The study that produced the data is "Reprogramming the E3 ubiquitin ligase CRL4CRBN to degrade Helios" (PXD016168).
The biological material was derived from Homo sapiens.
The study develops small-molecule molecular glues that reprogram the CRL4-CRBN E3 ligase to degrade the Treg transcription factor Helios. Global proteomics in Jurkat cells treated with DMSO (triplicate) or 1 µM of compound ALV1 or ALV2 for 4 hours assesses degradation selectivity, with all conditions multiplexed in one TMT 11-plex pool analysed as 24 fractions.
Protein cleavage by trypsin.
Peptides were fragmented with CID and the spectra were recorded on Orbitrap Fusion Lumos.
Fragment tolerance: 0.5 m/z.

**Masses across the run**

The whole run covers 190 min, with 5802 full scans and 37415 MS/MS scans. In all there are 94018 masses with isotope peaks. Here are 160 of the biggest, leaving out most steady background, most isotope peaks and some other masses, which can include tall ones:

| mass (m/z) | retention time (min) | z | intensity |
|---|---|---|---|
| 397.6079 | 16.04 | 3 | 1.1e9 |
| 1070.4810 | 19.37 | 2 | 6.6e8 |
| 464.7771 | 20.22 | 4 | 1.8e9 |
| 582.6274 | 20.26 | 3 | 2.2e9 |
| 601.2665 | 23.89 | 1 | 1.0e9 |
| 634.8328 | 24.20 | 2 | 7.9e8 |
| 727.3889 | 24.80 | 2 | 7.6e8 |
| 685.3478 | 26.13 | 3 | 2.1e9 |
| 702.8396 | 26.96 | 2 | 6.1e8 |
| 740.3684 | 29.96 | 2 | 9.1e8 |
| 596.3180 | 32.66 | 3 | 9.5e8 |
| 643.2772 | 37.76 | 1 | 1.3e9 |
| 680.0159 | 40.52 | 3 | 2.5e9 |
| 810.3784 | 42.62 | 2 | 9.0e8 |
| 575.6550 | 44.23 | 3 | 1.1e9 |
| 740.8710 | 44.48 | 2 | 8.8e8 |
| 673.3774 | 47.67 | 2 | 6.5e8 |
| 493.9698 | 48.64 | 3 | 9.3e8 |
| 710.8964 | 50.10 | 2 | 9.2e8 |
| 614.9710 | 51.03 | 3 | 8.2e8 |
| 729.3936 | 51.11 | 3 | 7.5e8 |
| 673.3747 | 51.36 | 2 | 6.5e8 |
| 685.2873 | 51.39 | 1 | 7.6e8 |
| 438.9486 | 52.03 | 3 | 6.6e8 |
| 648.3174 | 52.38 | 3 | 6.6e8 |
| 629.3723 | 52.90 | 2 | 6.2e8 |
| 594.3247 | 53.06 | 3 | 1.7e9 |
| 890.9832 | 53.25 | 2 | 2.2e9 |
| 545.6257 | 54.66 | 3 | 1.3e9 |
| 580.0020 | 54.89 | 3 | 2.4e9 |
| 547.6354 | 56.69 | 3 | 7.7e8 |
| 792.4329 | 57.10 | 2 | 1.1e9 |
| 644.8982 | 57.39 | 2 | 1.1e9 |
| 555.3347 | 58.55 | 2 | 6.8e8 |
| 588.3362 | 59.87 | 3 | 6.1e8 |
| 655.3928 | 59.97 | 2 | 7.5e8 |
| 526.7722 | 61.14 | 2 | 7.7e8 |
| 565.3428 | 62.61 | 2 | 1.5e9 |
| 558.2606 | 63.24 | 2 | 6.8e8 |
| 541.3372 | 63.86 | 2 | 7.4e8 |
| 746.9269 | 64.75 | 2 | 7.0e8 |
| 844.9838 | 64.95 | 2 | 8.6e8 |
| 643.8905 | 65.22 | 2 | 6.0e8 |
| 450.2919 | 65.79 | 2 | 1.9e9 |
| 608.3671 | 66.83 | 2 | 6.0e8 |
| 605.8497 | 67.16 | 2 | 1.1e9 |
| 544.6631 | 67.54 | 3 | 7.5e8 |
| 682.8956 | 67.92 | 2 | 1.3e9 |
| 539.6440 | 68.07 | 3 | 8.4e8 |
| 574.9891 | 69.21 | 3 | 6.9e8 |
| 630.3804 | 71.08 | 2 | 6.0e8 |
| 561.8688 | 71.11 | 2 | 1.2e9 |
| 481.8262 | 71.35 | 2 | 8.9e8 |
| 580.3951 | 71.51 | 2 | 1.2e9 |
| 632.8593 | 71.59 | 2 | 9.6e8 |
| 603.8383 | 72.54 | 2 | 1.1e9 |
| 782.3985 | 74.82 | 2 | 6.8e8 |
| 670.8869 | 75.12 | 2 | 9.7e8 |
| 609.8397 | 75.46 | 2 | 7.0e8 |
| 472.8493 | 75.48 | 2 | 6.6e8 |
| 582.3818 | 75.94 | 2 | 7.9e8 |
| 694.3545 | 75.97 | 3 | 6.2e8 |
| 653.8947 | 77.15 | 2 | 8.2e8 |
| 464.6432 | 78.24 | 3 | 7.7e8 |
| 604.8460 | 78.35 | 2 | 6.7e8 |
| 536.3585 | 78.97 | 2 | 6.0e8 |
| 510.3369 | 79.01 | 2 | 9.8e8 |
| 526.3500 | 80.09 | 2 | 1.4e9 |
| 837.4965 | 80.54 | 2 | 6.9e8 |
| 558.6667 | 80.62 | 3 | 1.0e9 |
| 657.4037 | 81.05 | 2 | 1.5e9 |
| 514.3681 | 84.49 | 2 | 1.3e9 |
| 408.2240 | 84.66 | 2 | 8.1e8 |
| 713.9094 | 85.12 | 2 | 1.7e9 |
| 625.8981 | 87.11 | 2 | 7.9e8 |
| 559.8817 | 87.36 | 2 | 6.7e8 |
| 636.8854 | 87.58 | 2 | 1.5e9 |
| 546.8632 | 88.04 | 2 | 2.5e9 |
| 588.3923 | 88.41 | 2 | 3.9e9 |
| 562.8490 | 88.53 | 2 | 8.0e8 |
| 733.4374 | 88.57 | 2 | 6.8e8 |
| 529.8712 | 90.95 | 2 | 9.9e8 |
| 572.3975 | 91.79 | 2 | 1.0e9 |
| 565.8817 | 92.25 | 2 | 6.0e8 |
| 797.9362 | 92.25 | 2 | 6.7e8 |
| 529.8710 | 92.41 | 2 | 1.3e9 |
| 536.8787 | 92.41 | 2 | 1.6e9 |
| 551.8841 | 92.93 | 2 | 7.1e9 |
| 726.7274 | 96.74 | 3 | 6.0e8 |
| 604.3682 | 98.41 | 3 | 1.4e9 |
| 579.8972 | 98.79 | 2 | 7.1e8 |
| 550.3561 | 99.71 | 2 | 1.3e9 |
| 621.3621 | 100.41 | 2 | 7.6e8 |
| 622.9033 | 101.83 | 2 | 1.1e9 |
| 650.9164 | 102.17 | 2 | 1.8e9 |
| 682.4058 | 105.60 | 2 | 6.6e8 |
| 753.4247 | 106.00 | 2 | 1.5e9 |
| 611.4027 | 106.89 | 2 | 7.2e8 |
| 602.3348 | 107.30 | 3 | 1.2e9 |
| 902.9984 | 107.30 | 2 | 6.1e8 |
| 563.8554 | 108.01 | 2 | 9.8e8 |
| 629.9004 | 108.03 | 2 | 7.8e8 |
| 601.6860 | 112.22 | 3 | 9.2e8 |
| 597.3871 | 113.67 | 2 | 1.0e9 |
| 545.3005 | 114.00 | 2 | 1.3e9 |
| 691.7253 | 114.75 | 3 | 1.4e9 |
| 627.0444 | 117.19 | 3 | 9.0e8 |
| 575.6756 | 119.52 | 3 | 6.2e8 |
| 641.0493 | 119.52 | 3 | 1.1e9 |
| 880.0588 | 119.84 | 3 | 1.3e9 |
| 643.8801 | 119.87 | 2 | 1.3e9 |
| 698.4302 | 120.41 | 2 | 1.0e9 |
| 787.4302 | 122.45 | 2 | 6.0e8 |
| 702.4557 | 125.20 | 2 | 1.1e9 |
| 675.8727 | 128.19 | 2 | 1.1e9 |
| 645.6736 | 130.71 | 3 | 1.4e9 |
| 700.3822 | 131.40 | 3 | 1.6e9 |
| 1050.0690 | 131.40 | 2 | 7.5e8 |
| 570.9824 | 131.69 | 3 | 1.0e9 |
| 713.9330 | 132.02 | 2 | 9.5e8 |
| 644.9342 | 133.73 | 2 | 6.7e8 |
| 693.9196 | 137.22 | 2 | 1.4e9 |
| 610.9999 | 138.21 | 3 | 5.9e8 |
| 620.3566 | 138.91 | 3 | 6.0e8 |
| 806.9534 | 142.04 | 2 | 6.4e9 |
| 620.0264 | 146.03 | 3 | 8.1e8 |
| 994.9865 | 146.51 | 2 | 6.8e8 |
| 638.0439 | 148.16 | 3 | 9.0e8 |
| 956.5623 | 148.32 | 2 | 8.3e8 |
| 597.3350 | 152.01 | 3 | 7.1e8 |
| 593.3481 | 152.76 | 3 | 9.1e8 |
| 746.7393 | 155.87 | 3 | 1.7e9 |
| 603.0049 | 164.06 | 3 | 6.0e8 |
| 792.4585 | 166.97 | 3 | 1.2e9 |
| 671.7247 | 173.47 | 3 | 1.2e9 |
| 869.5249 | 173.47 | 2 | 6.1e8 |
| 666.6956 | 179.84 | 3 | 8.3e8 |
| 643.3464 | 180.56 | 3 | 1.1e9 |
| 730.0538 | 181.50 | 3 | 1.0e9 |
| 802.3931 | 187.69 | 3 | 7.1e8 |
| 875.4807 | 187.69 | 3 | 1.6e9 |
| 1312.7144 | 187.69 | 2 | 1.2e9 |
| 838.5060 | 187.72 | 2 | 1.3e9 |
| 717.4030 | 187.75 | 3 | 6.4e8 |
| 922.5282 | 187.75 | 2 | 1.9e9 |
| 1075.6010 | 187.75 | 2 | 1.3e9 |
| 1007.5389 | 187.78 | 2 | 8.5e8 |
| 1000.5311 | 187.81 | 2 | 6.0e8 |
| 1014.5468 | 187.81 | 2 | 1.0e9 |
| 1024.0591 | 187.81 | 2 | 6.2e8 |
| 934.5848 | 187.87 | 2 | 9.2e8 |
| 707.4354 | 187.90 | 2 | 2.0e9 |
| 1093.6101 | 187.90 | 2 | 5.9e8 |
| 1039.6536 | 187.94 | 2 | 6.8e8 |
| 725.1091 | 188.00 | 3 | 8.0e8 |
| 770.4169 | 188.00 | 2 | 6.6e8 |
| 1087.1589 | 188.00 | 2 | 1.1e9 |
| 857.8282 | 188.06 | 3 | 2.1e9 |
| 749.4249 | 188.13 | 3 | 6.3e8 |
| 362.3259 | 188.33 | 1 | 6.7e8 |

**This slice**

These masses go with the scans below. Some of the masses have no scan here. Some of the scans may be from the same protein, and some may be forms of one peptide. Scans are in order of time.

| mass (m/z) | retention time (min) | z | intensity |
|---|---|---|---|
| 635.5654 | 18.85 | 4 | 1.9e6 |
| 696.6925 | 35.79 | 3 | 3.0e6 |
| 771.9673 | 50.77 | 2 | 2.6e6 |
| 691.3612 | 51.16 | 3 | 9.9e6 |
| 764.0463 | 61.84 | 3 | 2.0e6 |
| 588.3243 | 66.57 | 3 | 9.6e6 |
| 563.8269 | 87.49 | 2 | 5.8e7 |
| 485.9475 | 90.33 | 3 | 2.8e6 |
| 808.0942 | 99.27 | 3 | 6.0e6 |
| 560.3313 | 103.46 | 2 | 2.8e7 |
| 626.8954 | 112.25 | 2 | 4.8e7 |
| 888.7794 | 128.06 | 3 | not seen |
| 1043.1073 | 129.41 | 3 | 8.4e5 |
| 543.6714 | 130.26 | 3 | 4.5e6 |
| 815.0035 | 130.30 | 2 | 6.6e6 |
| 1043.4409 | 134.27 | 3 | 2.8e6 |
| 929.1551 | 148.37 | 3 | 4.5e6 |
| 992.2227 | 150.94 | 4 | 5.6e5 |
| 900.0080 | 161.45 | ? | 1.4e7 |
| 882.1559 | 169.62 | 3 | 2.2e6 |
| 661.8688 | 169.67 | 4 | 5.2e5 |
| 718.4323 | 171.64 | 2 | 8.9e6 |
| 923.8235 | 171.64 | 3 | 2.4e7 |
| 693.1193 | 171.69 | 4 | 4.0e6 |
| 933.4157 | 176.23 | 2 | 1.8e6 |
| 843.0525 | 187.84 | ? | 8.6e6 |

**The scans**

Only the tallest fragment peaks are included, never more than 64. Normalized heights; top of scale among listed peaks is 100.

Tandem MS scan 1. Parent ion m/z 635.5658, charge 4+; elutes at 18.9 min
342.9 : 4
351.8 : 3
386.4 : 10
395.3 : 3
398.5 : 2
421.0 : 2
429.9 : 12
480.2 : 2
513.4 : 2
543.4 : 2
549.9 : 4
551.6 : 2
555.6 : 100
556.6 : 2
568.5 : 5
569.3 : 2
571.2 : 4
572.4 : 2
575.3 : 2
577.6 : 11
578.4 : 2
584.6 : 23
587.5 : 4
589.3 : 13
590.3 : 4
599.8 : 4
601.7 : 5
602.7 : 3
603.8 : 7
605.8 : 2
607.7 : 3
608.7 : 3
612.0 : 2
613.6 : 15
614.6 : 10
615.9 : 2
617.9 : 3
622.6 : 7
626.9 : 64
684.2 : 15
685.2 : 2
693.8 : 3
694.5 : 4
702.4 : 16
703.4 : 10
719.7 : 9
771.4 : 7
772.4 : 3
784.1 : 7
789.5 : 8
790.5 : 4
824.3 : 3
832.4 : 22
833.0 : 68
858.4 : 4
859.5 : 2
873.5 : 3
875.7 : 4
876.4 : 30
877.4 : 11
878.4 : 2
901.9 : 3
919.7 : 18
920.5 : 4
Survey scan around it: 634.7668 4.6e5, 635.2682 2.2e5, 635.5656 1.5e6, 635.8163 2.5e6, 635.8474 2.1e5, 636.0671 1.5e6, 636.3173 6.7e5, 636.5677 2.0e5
Explained peaks: y14+++ (555.6), y10++ (626.9), b6 (876.4), y15+++ (584.6), y14++ (832.4), y16++ (919.7), b4 (702.4), y11++ (684.2), y16+++ (613.6), b3 (589.3), b6 isotope (877.4), y9++ (577.6), b4 isotope (703.4), y12++ (719.7), b5 (789.5), b5-H2O (771.4), b3-H2O (571.2), b5 isotope (790.5), b6-H2O (858.4), b3 isotope (590.3), b5-H2O isotope (772.4), b3-H2O isotope (572.4), b6-H2O isotope (859.5)
Best match: (tmt)-EETISSPEANVQTQHPHYSR (confidence 0.99)

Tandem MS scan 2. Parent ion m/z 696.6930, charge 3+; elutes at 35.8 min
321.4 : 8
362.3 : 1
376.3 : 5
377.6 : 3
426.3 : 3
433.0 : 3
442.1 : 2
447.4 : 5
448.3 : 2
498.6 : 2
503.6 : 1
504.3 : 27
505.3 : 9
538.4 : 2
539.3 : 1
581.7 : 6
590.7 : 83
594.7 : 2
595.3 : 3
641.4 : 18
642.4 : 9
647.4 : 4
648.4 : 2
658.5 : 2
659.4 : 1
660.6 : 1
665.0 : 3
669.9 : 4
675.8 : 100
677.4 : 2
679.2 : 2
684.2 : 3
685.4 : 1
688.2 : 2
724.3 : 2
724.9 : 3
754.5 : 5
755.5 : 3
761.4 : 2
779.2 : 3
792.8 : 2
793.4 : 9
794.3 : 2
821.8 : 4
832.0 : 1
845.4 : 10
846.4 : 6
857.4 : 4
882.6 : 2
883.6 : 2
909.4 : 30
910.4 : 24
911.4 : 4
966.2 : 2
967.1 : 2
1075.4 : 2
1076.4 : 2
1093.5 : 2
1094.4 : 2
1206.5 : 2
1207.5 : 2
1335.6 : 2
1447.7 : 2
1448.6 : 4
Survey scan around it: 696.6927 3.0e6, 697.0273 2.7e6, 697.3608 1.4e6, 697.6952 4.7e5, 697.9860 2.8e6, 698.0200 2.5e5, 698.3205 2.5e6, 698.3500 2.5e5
Explained peaks: y9++ (590.7), b6 (909.4), y3 (504.3), y4 (641.4), y3 isotope (505.3), y4 isotope (642.4), y4++ (321.4), y5 (754.5), y2 (447.4), y1 (376.3), y5 isotope (755.5), b12++ (792.8), y7++ (498.6), y6 (882.6), b8-H2O++ (538.4), b11 (1447.7), b9 (1206.5), b8 (1093.5), y2 isotope (448.3)
Best match: (tmt)-C(cam)M(ox)GEADPSIQLHGAK(tmt) (confidence 0.99)

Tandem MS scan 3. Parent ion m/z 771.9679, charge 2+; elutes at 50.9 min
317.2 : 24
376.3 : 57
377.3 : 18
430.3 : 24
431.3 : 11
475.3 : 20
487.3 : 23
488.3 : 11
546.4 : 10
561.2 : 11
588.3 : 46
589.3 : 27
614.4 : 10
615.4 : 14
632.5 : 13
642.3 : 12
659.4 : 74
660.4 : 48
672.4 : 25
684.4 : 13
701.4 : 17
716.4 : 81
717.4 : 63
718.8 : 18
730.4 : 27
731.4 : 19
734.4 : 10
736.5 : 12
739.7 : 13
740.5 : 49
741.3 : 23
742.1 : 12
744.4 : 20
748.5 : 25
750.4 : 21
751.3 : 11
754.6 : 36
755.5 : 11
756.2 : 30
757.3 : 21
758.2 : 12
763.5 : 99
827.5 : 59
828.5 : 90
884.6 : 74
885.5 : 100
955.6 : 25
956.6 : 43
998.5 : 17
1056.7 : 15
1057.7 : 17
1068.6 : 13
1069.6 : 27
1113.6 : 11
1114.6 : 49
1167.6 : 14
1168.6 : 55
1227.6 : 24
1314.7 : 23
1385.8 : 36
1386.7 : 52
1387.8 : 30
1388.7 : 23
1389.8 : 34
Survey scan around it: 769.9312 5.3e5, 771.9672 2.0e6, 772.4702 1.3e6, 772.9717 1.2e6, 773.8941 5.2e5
Explained peaks: b6 (716.4), y7 (884.6), b5 (659.4), y6 (827.5), y1 (376.3), b4 (588.3), y5 (730.4), y8 (955.6), b1 (317.2), b2 (430.3), b3 (487.3), y2 (475.3), y1 isotope (377.3), y9 (1056.7), y4-H2O (615.4), b11 (1167.6), b10 (1068.6), y10 (1113.6), y3 (546.4)
Best match: (tmt)-SLGTAGPPSAVK(tmt) (confidence 0.99)

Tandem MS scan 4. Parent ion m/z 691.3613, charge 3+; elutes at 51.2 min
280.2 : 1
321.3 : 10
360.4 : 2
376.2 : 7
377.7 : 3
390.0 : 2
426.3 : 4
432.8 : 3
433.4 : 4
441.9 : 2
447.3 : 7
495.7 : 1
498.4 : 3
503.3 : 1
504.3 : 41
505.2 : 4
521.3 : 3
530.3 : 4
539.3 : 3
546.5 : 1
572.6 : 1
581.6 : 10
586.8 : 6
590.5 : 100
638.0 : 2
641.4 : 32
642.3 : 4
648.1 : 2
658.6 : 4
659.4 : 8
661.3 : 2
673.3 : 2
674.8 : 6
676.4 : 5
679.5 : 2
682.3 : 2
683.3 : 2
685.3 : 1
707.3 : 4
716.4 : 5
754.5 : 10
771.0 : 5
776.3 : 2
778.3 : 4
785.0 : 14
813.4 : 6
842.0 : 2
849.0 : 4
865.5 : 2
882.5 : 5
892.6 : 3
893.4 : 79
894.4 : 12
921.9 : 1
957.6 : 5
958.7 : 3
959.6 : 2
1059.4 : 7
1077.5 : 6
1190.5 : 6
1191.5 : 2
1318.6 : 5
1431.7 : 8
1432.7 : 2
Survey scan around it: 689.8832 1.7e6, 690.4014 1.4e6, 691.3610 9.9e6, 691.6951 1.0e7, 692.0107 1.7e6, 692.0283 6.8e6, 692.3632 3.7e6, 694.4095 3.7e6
Against scan 2, the neutral mass is about 16.00 Da lighter. The peaks in common include scan 2's y2, y3, y4, y4++, y5, y6, y7++ and y9++. Moved by the same mass, divided by the ion's charge: scan 2's b6 to 893.4, b8 to 1077.5, b9 to 1190.5, b11 to 1431.7, b12++ to 785.0.
Explained peaks: y9++ (590.5), b6 (893.4), y3 (504.3), y4 (641.4), b12++ (785.0), b6 isotope (894.4), y4++ (321.3), y5 (754.5), y9-H2O++ (581.6), b11 (1431.7), y2 (447.3), y1 (376.2), b8-H2O (1059.4), b9-H2O++ (586.8), b8 (1077.5), b9 (1190.5), b13++ (813.4), b11++ (716.4), y6 (882.5), b10 (1318.6), y4 isotope (642.3), b4 (707.3), b14++ (849.0), b8-H2O++ (530.3), b5 (778.3), y3 isotope (505.2), y7++ (498.4), b8++ (539.3), b2 (521.3), y10++ (648.1), b11 isotope (1432.7), y6++ (441.9), y6-NH3 (865.5), y14++ (842.0), b9 isotope (1191.5)
Best match: (tmt)-C(cam)MGEADPSIQLHGAK(tmt) (confidence 0.99)

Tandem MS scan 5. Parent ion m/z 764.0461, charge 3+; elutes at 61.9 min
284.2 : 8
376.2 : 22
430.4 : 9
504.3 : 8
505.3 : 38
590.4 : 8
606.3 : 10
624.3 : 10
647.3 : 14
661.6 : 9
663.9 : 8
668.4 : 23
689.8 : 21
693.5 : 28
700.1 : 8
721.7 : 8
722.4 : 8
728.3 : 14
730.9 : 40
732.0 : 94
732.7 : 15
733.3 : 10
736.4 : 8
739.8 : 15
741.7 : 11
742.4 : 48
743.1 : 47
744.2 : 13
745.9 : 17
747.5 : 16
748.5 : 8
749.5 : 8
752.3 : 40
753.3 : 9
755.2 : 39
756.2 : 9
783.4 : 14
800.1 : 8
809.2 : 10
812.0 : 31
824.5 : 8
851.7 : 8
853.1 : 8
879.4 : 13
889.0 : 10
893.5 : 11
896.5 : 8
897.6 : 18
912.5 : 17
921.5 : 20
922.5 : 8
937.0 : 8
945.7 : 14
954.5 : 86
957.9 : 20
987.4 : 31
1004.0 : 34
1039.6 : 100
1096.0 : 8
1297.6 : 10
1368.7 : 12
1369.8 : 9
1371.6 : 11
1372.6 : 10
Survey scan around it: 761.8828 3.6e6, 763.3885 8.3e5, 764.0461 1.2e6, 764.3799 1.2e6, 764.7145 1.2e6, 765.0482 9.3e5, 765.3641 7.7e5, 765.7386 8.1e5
Explained peaks: y15++ (1039.6), y13++ (954.5), y2 (505.3), y14++ (1004.0), b14++ (812.0), y15+++ (693.5), y3 (668.4), y1 (376.2), b12++ (689.8), b16++ (957.9), y12++ (897.6), y5 (912.5), y4 (783.4), y8++ (647.3), b15++ (893.5), b11++ (624.3), y16++ (1096.0), y11-H2O++ (824.5), b7-H2O (736.4), b3 (284.2)
Best match: VLAVNQENEHLMEDYEK(tmt) (confidence 0.99)

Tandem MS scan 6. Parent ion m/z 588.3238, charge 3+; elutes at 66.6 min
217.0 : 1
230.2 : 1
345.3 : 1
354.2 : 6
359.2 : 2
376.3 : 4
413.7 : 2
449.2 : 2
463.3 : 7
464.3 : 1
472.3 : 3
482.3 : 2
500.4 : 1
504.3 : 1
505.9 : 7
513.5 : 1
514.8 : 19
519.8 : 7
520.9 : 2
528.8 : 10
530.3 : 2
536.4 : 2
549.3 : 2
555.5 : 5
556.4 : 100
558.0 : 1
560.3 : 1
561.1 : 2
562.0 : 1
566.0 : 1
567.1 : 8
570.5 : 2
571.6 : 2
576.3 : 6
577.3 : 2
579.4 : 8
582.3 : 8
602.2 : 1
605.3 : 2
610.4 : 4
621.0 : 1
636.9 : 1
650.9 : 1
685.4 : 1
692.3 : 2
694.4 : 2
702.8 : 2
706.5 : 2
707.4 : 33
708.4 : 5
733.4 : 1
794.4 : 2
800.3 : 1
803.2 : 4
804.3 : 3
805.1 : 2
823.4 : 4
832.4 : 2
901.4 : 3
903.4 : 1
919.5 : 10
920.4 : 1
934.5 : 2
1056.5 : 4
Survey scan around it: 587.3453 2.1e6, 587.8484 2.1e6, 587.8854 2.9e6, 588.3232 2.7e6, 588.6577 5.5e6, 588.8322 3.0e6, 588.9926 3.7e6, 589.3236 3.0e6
Explained peaks: y4 (707.4), b7++ (528.8), b6 (919.5), p-H2O+++ (582.3), b7-H2O++ (519.8), y2 (463.3), y4++ (354.2), y4 isotope (708.4), y3 (610.4), b7 (1056.5), y1 (376.3), b6-H2O (901.4), b2 (472.3), b5 (832.4), b6 isotope (920.4), y2 isotope (464.3)
Best match: (tmt)-ELLSC(cam)SHPFSK(tmt) (confidence 0.99)

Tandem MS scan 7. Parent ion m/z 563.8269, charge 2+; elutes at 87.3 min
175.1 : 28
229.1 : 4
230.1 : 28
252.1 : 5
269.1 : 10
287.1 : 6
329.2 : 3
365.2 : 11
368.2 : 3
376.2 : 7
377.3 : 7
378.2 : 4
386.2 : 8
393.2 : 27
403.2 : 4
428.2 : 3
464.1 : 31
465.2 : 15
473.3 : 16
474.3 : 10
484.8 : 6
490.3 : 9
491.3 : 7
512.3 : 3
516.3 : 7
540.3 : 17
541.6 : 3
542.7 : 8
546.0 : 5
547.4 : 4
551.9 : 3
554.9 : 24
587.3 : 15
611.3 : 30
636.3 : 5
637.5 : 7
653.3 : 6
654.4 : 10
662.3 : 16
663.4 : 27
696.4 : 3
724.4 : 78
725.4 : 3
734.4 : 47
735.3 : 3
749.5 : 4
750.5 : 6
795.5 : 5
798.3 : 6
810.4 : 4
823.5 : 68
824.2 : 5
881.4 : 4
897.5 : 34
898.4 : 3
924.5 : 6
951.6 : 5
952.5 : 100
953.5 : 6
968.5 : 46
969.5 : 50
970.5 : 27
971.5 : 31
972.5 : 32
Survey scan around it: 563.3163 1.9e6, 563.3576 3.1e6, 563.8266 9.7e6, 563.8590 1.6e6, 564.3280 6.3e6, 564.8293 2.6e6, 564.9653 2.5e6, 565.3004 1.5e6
Explained peaks: b6 (952.5), b4 (724.4), b5 (823.5), y6 (734.4), b3 (611.3), y1 (175.1), b1 (393.2), p-H2O++ (554.9), b2 (540.3), y5 (587.3), a1 (365.2), y3-NH3 (386.2), y4 (516.3), y2-NH3 (287.1), b6 isotope (953.5), a5 (795.5), y3 (403.2), a4 (696.4), a2 (512.3), y6 isotope (735.3), b4 isotope (725.4)
Best match: (tmt)-YFALVER (confidence 0.99)

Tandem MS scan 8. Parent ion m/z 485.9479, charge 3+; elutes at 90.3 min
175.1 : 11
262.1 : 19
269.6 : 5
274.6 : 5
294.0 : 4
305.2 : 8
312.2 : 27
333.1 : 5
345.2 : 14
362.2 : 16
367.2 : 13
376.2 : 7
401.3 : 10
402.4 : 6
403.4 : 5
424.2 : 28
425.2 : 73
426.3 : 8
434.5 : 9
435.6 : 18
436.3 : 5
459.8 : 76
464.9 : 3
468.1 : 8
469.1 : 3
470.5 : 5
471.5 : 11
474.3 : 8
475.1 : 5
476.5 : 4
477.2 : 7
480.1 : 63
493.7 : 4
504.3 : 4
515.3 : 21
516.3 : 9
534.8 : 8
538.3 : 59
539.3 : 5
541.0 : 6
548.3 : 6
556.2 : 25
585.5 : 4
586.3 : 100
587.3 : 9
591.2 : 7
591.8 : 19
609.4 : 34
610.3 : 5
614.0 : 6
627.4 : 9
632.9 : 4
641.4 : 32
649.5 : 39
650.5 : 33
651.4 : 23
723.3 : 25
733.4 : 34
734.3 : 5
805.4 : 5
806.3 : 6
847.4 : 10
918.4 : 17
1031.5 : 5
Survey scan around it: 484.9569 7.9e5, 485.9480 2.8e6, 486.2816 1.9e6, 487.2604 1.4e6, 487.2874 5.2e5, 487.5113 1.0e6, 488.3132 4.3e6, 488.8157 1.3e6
Explained peaks: b4 (586.3), b7++ (459.8), y3 (425.2), p-H2O+++ (480.1), y4 (538.3), b5 (733.4), y5 (609.4), b10++ (641.4), b6++ (424.2), y2 (312.2), y10++ (556.2), y6 (723.3), b3 (515.3), y7++ (435.6), b7 (918.4), y6++ (362.2), b1 (345.2), b5++ (367.2), y8++ (471.5), y1 (175.1), b6 (847.4), b4 isotope (587.3), y3 isotope (426.3), y5++ (305.2), b5 isotope (734.3), y4 isotope (539.3), y4++ (269.6), y5 isotope (610.3), b8 (1031.5)
Best match: (tmt)-DGLAFNALIHR (confidence 0.99)

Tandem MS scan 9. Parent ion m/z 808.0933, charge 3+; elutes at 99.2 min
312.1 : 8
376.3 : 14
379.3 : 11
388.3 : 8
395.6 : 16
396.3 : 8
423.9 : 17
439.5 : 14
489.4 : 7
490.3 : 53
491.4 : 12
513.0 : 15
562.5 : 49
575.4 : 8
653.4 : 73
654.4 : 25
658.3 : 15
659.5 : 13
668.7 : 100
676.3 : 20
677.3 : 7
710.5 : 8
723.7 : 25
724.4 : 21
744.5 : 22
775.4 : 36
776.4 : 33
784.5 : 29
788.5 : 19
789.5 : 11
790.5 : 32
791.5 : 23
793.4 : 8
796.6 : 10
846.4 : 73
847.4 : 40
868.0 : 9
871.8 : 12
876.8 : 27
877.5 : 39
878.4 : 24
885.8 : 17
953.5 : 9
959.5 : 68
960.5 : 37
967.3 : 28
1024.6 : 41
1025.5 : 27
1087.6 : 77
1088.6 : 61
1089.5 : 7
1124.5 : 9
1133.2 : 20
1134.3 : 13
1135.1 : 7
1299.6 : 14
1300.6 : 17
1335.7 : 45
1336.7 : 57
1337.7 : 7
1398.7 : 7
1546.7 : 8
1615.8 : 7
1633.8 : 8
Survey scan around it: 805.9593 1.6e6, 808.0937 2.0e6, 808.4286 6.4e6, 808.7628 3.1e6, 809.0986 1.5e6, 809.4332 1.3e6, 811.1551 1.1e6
Explained peaks: y9++ (668.7), b8 (1087.6), y3 (653.4), b6 (846.4), b7 (959.5), b8 isotope (1088.6), y2 (490.3), y7++ (562.5), y9 (1335.7), y6 (1024.6), b6 isotope (847.4), y5 (877.5), b7 isotope (960.5), b5 (775.4), y4 (790.5), b15++ (967.3), y6 isotope (1025.5), y3 isotope (654.4), y5 isotope (878.4), b4 (676.3), b14++ (885.8), b6++ (423.9), y4++ (395.6), y6++ (513.0), b4-H2O (658.3), b10 (1299.6), y1 (376.3), y5++ (439.5), y2 isotope (491.4), b5++ (388.3), b3 (575.4), b4 isotope (677.3), b13-NH3 (1615.8), b11 (1398.7)
Best match: (tmt)-SEETVAIQPDVFSHYNK(tmt) (confidence 0.99)

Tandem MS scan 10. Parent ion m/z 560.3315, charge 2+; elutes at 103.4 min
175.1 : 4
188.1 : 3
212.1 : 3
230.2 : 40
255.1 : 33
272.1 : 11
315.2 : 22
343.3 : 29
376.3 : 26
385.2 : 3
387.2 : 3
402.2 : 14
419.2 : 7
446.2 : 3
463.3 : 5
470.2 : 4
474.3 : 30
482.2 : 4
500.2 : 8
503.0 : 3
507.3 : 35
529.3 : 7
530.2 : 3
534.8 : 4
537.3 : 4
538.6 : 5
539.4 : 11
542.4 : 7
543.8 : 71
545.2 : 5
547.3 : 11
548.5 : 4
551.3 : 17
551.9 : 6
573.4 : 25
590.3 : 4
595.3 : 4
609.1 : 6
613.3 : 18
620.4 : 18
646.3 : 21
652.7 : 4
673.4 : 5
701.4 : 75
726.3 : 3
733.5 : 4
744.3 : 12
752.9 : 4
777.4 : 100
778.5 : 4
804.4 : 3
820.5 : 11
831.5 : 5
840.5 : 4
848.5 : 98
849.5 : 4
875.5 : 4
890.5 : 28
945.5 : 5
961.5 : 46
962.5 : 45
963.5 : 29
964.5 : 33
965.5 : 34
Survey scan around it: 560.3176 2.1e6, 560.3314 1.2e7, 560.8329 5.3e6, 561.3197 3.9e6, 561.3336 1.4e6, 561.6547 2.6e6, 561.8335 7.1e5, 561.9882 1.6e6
Explained peaks: y6 (777.4), b5 (848.5), b4 (701.4), y2-NH3 (255.1), b2 (474.3), b1 (343.3), b3 (573.4), a1 (315.2), y5 (646.3), p-H2O++ (551.3), y3-NH3 (402.2), a5 (820.5), y2 (272.1), y4 (547.3), y3 (419.2), y4-H2O (529.3), a4 (673.4), b6 (945.5), b5-NH3 (831.5), y1 (175.1), b5 isotope (849.5), y6 isotope (778.5), a2 (446.2)
Best match: (tmt)-IMVQFPR (confidence 0.99)

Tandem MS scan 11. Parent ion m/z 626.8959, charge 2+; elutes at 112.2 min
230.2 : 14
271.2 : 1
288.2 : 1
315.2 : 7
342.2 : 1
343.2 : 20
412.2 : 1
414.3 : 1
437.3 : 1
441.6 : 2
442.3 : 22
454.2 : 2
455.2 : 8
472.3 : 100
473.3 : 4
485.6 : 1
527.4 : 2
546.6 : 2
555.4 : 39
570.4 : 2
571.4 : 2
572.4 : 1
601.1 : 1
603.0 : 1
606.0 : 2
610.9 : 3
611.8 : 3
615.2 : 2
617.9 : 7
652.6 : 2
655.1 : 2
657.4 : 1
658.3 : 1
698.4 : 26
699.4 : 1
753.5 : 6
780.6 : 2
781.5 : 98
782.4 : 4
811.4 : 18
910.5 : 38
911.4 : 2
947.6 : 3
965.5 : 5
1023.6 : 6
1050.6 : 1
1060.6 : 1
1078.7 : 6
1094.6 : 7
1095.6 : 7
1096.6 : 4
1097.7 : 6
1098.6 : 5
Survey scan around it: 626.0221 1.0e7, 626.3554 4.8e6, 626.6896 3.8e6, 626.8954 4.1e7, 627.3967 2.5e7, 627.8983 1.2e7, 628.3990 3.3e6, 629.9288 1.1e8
Explained peaks: y4 (472.3), b5 (781.5), b3 (555.4), y8 (910.5), y6 (698.4), b2 (442.3), b1 (343.2), y7 (811.4), y4-NH3 (455.2), a1 (315.2), p-H2O++ (617.9), b8 (1078.7), a5 (753.5), b7 (965.5), b5 isotope (782.4), y4 isotope (473.3), b7-H2O (947.6), a3 (527.4), y8 isotope (911.4), y6 isotope (699.4), y2 (288.2)
Best match: (tmt)-IVLPEPSIR (confidence 0.99)

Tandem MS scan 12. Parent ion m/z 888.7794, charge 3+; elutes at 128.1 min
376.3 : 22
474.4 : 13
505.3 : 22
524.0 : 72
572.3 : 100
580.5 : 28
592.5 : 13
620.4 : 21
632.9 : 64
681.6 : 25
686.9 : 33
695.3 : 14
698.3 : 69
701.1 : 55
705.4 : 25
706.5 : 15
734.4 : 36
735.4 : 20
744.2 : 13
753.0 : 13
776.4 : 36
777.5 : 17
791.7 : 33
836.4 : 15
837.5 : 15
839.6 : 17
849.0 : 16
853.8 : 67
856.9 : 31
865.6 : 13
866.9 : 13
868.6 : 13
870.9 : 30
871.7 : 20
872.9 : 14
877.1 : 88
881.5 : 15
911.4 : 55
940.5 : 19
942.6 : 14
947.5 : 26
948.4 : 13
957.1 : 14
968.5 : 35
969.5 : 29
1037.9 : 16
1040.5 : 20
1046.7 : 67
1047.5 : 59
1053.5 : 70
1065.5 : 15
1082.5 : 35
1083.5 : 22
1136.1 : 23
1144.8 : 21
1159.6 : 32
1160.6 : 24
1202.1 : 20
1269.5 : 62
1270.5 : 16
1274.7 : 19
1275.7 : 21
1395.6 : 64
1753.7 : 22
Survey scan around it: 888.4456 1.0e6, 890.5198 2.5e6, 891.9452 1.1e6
Explained peaks: b9++ (524.0), b6 (776.4), y4 (734.4), y6 (968.5), y7 (1082.5), b14++ (791.7), b10 (1159.6), b10++ (580.5), b8 (947.5), b12++ (681.6), b5 (705.4), b10 isotope (1160.6), y2 or b3 (505.3), y1 (376.3), y7 isotope (1083.5), b20++ (1144.8), y3 (620.4), y4 isotope (735.4), b11 (1274.7), b15-H2O++ (839.6), b6 isotope (777.5), y7-NH3 (1065.5), y5 (881.5), y10++ (695.3), y11++ (753.0), b8++ (474.4), b8 isotope (948.4)
Best match: (tmt)-STSSLAGNVLDSGYNSFNDEK(tmt) selected as M+1 (confidence 0.98)

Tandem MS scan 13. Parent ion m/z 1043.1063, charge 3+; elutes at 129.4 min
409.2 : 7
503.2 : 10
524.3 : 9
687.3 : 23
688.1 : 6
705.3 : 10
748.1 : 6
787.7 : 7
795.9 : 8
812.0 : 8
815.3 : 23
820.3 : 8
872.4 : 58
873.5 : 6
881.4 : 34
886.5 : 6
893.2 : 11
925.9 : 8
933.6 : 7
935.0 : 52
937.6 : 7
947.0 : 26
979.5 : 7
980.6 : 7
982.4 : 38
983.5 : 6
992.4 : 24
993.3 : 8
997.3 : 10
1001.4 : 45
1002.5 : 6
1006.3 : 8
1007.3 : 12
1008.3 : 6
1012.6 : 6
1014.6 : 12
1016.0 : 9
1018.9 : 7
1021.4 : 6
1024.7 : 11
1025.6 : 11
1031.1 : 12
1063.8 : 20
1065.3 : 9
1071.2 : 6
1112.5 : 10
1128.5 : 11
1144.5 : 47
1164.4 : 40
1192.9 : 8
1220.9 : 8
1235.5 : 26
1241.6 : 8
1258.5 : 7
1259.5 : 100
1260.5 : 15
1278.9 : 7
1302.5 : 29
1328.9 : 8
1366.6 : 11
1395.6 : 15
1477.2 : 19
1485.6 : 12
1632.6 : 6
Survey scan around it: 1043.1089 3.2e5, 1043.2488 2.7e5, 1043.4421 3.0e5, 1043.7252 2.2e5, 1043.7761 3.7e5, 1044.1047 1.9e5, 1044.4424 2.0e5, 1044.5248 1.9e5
Explained peaks: b9 (1259.5), y7 (872.4), y15++ (935.0), b8 (1144.5), y8 (1001.4), y9 (1164.4), b15++ (982.4), b13++ (881.4), b20++ (1302.5), y10 (1235.5), b14++ (947.0), y16++ (992.4), y5 (687.3), y6 or b5 (815.3), b16++ (1063.8), b23++ (1477.2), b22++ (1395.6), b9 isotope (1260.5), b11 (1485.6), b17++ (1128.5), y11 (1366.6), y4 (524.3), y15-H2O++ (925.9), b9-H2O (1241.6), b19++ (1220.9), y3 (409.2), y5 isotope (688.1), y14++ (886.5), y7 isotope (873.5), y8 isotope (1002.5), b12 (1632.6)
Best match: (tmt)-SGYDYSELDPEM(ox)EMAYEGQYDAYR (confidence 0.95)

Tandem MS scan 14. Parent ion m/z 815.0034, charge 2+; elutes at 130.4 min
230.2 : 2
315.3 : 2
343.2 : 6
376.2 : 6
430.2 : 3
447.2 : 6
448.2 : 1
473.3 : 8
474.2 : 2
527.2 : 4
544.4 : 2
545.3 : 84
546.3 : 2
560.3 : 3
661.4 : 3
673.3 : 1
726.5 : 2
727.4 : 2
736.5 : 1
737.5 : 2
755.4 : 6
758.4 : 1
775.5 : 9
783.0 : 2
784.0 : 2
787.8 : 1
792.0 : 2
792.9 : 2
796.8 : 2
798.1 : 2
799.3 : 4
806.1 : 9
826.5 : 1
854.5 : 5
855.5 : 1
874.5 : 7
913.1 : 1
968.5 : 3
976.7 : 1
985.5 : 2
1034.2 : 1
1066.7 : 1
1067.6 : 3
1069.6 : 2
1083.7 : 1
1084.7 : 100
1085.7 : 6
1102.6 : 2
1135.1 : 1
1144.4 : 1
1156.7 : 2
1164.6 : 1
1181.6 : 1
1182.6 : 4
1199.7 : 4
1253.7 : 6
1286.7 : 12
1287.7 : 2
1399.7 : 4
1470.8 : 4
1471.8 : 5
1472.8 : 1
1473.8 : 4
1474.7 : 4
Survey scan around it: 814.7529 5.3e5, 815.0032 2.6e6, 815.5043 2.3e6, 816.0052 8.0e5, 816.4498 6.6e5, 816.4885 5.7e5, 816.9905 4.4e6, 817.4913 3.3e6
Explained peaks: y8 (1084.7), b3 (545.3), y10 (1286.7), y5 (775.5), p-H2O++ (806.1), y6 (874.5), y8 isotope (1085.7), b10 (1253.7), b5 (755.4), y2 (447.2), b1 (343.2), y1 (376.2), b6 (854.5), b3-H2O (527.2), y9 (1199.7), b7 (968.5), y3 (560.3), y4 (661.4), y8-NH3 (1067.6), b3 isotope (546.3), a5 (727.4), a1 (315.3), y10 isotope (1287.7), y2 isotope (448.2), b6 isotope (855.5)
Best match: (tmt)-LSDPIVNTLAK(tmt) (confidence 0.99)

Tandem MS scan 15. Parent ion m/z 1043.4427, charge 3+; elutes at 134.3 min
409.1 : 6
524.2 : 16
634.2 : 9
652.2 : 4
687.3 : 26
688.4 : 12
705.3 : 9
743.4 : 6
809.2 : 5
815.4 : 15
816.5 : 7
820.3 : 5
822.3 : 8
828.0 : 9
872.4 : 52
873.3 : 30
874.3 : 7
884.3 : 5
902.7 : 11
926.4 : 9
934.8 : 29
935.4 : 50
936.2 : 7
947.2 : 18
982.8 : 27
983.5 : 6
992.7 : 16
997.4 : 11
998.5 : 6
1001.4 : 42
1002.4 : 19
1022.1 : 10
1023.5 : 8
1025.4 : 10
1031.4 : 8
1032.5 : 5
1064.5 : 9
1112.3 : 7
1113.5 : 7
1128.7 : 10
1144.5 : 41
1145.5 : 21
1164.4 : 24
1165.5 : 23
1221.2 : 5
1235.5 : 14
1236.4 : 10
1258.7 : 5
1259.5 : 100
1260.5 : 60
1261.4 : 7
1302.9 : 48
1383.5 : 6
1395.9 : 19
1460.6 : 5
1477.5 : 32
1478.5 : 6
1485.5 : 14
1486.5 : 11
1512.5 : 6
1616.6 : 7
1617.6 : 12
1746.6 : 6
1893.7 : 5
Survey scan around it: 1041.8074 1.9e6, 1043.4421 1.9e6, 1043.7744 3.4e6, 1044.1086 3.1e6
Explained peaks: b9 (1259.5), b9 isotope (1260.5), y7 (872.4), b20++ (1302.9), y8 (1001.4), b8 (1144.5), b23++ (1477.5), y15++ (934.8), b15++ (982.8), y5 (687.3), y9 (1164.4), b8 isotope (1145.5), y8 isotope (1002.4), b22++ (1395.9), b14++ (947.2), y4 (524.2), y16++ (992.7), b5 or y6 (815.4), b11 (1485.5), y10 (1235.5), y5 isotope (688.4), b11 isotope (1486.5), y10 isotope (1236.4), b17++ (1128.7), y13++ (822.3), b7 (1031.4), y18++ (1113.5), b12 (1616.6), y3 (409.1), b11++ (743.4), b6-H2O (884.3), b7 isotope (1032.5), b19++ (1221.2), b4 (652.2)
Best match: (tmt)-SGYDYSELDPEMEM(ox)AYEGQYDAYR selected as M+1 (confidence 0.95)

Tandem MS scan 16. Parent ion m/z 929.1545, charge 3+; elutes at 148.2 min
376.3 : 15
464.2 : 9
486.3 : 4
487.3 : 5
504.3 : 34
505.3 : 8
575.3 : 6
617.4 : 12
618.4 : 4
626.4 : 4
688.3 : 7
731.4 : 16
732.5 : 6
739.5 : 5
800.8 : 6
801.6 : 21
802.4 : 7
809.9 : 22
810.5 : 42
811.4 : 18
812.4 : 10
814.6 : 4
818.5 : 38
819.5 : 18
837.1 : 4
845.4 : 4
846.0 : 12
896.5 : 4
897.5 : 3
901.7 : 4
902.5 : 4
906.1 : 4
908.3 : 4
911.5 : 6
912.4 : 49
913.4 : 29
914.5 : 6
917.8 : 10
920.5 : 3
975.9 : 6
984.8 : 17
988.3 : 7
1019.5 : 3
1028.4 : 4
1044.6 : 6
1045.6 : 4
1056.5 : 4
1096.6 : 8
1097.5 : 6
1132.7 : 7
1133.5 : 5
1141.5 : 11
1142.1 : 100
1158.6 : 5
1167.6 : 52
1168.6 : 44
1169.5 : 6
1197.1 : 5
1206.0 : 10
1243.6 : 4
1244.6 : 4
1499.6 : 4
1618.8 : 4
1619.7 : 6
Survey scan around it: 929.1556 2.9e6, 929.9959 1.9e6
Explained peaks: b9 (1167.6), b6 (912.4), b9 isotope (1168.6), y5 (818.5), y2 (504.3), b6 isotope (913.4), y12++ (809.9), y5 isotope (819.5), b16++ (984.8), y4 (731.4), y1 (376.3), y3 (617.4), b19++ (1141.5), b20++ (1206.0), b2 (464.2), b8 (1096.6), y2 isotope (505.3), y16++ (988.3), b19-H2O++ (1132.7), b8 isotope (1097.5), y4 isotope (732.5), y7 (1044.6), y8 (1158.6), y2-NH3 (487.3), b13++ (814.6), y3 isotope (618.4), y12 (1618.8), y13++ (845.4), y2-H2O (486.3), y7 isotope (1045.6)
Best match: (tmt)-YAPSYTPSAPM(ox)DTNLLSNIQK(tmt) (confidence 0.99)

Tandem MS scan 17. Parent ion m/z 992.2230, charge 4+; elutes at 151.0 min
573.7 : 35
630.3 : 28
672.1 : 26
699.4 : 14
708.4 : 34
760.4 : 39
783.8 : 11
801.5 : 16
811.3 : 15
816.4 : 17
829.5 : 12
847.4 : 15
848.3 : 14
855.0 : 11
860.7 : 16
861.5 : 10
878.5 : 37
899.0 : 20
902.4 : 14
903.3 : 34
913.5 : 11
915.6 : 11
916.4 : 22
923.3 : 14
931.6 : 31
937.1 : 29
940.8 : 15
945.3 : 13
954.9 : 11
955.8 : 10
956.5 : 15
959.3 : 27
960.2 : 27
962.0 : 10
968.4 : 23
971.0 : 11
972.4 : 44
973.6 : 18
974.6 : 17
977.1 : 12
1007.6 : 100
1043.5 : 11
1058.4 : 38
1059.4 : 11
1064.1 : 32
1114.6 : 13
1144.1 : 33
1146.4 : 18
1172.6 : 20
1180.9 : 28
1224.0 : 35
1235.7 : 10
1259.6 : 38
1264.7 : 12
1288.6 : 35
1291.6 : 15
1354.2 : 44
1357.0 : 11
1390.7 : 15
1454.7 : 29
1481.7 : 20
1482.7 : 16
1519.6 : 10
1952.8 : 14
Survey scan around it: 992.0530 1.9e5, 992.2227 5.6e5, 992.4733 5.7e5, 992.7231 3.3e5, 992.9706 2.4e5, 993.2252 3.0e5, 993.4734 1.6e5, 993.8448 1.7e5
Explained peaks: y17++ (1007.6), y22++ (1354.2), b12++ (760.4), b10 (1259.6), y10 (1058.4), b9++ (573.7), y21++ (1288.6), y20++ (1224.0), y11++ (708.4), b7 or y22+++ (903.3), y19++ (1144.1), y18++ (1064.1), b22++ (1454.7), y16++ (959.3), y17+++ (672.1), b9 (1146.4), y20+++ (816.4), y13++ (801.5), b11 (1390.7), y23+++ (940.8), y8 (847.4), b15 (1952.8), b5 (699.4), y10 isotope (1059.4), b12 (1519.6)
Best match: (tmt)-NIGNAGFNEIMEC(cam)C(cam)LPAEDSVK(tmt)PNPGSDMNAR (confidence 0.90)

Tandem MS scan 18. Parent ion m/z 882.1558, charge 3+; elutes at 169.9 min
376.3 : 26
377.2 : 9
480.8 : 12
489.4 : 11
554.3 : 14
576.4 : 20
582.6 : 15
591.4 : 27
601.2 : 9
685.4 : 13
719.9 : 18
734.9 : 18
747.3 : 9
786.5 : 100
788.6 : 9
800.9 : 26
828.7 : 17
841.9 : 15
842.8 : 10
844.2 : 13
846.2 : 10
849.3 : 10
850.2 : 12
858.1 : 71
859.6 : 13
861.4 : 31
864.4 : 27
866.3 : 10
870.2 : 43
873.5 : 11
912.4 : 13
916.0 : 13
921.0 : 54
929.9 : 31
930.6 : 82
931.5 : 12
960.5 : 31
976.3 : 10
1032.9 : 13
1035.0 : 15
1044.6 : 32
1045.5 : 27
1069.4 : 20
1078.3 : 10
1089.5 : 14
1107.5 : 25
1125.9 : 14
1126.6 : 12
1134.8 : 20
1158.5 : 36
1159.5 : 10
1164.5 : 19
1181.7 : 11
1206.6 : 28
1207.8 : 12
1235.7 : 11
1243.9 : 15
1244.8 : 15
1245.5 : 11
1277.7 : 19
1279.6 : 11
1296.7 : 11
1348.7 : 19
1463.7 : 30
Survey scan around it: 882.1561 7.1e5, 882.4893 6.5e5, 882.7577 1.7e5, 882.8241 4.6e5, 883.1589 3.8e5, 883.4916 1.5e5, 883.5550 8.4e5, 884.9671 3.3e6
Explained peaks: y5 (786.5), y7 (930.6), b13++ (858.1), b15-H2O++ (921.0), y8 (1044.6), b6 (960.5), b15++ (929.9), b5 (861.4), b11 (1463.7), b8 (1206.6), y9++ (591.4), y8 isotope (1045.5), b12++ (800.9), y1 (376.3), b7 (1107.5), y3 (576.4), y19++ (1134.8), b9 (1277.7), b10 (1348.7), y12++ (719.9), b17++ (1035.0), y7 isotope (931.5), y9 (1181.7), y2 (489.4), y6 (873.5), y10 (1296.7), y18++ (1078.3), b4 (747.3)
Best match: (tmt)-FIQENVFVAAN(deam)HNGSPLSIK(tmt) (confidence 0.95)

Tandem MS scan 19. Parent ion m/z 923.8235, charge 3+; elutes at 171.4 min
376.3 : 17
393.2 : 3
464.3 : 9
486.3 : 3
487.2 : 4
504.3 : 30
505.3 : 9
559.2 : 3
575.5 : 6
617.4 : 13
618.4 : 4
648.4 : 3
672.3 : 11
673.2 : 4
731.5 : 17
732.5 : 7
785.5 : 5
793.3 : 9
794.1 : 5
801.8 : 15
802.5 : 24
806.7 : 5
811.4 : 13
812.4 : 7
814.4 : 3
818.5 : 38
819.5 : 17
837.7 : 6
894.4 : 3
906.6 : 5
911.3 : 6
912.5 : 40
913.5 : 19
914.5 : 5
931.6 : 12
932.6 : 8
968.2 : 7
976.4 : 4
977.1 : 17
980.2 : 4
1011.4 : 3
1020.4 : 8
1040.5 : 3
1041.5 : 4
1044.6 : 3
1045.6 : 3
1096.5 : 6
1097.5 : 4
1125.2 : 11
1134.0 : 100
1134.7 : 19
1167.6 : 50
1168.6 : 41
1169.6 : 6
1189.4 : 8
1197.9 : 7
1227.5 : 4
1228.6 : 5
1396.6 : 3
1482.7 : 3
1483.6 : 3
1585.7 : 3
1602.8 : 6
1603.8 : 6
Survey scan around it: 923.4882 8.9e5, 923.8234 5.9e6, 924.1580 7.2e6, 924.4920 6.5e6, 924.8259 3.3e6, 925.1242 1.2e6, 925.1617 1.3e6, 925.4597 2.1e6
Compared with scan 16, this peptide measures about 15.99 Da lighter. Shared peaks include that scan's b8, b9, y1, y2, y3, y4, y5 and y7. Moved by the same mass, divided by the ion's charge: that scan's b16++ to 976.4, b19++ to 1134.0, y12 to 1602.8, y12++ to 801.8, y13++ to 837.7.
Explained peaks: b19++ (1134.0), b9 (1167.6), b9 isotope (1168.6), b6 (912.5), y5 (818.5), y2 (504.3), b6 isotope (913.5), y1 (376.3), y5 isotope (819.5), y4 (731.5), y12++ (801.8), b5 (811.4), y3 (617.4), y6 (931.6), y2 isotope (505.3), b2 (464.3), y20++ (1189.4), y6 isotope (932.6), y4 isotope (732.5), b5 isotope (812.4), y12 isotope (1603.8), y13++ (837.7), b8 (1096.5), y12 (1602.8), y2-NH3 (487.2), y16++ (980.2), b8 isotope (1097.5), y3 isotope (618.4), b16++ (976.4), b1 (393.2), y2-H2O (486.3), b6-H2O (894.4), y7 (1044.6), b4 (648.4)
Best match: (tmt)-YAPSYTPSAPMDTNLLSNIQK(tmt) (confidence 0.99)

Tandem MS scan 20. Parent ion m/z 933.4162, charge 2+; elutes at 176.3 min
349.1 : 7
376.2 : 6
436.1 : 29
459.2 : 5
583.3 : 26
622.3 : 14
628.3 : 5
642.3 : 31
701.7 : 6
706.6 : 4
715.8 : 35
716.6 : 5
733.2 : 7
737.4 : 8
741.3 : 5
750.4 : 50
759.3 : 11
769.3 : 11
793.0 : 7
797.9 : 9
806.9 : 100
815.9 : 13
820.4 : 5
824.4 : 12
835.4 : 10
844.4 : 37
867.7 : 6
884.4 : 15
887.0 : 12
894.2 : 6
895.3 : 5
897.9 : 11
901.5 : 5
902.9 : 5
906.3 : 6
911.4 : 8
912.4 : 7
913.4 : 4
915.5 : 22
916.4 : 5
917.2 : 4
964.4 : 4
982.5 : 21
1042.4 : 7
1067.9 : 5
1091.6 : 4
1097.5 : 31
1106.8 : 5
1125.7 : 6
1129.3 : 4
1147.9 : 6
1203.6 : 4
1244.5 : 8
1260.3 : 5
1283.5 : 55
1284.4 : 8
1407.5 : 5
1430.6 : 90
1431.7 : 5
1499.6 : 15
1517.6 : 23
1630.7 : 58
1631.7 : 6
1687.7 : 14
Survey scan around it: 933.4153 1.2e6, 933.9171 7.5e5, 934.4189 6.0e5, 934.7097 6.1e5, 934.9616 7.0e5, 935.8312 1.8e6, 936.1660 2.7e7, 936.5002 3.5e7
Explained peaks: b11 (1430.6), b13 (1630.7), b10 (1283.5), b9 (1097.5), y4 (436.1), y5 (583.3), b12 (1517.6), b8 (982.5), b12-H2O (1499.6), y7 (884.4), b14 (1687.7), b4 (622.3), b6 (824.4), y6 (769.3), y11 (1244.5), b5 (737.4), b7 (911.4), b10 isotope (1284.4), y9 (1042.4), y3 (349.1), b13 isotope (1631.7), b11 isotope (1431.7), b3 (459.2), y12 (1407.5), b8-H2O (964.4), y10 (1129.3)
Best match: (tmt)-GTAYDSSADWFSLGC(cam) (confidence 0.99)

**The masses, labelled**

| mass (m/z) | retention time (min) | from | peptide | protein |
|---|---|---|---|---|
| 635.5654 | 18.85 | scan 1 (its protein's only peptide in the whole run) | (tmt)-EETISSPEANVQTQHPHYSR | EURL (rests on one peptide) |
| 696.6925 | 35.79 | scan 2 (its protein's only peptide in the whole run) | (tmt)-C(cam)M(ox)GEADPSIQLHGAK(tmt) | HEATR6 (rests on one peptide) |
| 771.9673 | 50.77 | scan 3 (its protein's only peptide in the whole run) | (tmt)-SLGTAGPPSAVK(tmt) | GPRIN1 (rests on one peptide) |
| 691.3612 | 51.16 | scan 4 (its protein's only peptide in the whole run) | (tmt)-C(cam)MGEADPSIQLHGAK(tmt) | HEATR6 (rests on one peptide) |
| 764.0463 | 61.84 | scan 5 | VLAVNQENEHLMEDYEK(tmt) | ACTN4 |
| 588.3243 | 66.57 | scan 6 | (tmt)-ELLSC(cam)SHPFSK(tmt) | GRK3 |
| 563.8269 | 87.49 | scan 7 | (tmt)-YFALVER | VPS51 |
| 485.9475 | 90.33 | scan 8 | (tmt)-DGLAFNALIHR | ACTN4 (or a close relative) |
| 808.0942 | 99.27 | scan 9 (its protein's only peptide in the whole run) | (tmt)-SEETVAIQPDVFSHYNK(tmt) | ZNF267 (rests on one peptide) |
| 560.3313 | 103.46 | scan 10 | (tmt)-IMVQFPR | MED17 |
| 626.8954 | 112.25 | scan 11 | (tmt)-IVLPEPSIR | GRK3 |
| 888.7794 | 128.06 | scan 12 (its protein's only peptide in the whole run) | (tmt)-STSSLAGNVLDSGYNSFNDEK(tmt) selected as M+1 | FANCM (rests on one peptide) |
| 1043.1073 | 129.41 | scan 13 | (tmt)-SGYDYSELDPEM(ox)EMAYEGQYDAYR | AKAP8L |
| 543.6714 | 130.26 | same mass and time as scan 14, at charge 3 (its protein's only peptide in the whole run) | (tmt)-LSDPIVNTLAK(tmt) | SKP2 (rests on one peptide) |
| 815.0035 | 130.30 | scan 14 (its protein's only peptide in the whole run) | (tmt)-LSDPIVNTLAK(tmt) | SKP2 (rests on one peptide) |
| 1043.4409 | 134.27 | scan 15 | (tmt)-SGYDYSELDPEMEM(ox)AYEGQYDAYR selected as M+1 | AKAP8L |
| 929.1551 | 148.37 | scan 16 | (tmt)-YAPSYTPSAPM(ox)DTNLLSNIQK(tmt) | VPS51 |
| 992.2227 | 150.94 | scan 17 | (tmt)-NIGNAGFNEIMEC(cam)C(cam)LPAEDSVK(tmt)PNPGSDMNAR | ASAP2 |
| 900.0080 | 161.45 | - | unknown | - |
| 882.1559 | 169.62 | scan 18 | (tmt)-FIQENVFVAAN(deam)HNGSPLSIK(tmt) | UMPS |
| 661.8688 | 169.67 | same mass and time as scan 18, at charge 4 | (tmt)-FIQENVFVAAN(deam)HNGSPLSIK(tmt) | UMPS |
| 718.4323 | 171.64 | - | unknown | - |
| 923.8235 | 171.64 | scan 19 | (tmt)-YAPSYTPSAPMDTNLLSNIQK(tmt) | VPS51 |
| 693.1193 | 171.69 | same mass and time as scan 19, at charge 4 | (tmt)-YAPSYTPSAPMDTNLLSNIQK(tmt) | VPS51 |
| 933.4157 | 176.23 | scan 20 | (tmt)-GTAYDSSADWFSLGC(cam) | GRK3 |
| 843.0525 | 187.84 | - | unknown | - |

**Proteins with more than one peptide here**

- Scans 5 and 8: 2 peptides of Alpha-actinin-4 (ACTN4, O43707). These scans cover residues 194-204 and 284-300 of its 911 residues. 1 of the peptides could also come from a close relative.
- Scans 6, 11 and 20: 3 peptides of G protein-coupled receptor kinase 3 (GRK3, P35626). These scans cover residues 32-40, 116-126 and 365-379 of its 688 residues.
- Scans 7, 16 and 19: 2 peptides of Vacuolar protein sorting-associated protein 51 homolog (VPS51, Q9UID3). These scans cover residues 348-354 and 660-680 of its 782 residues.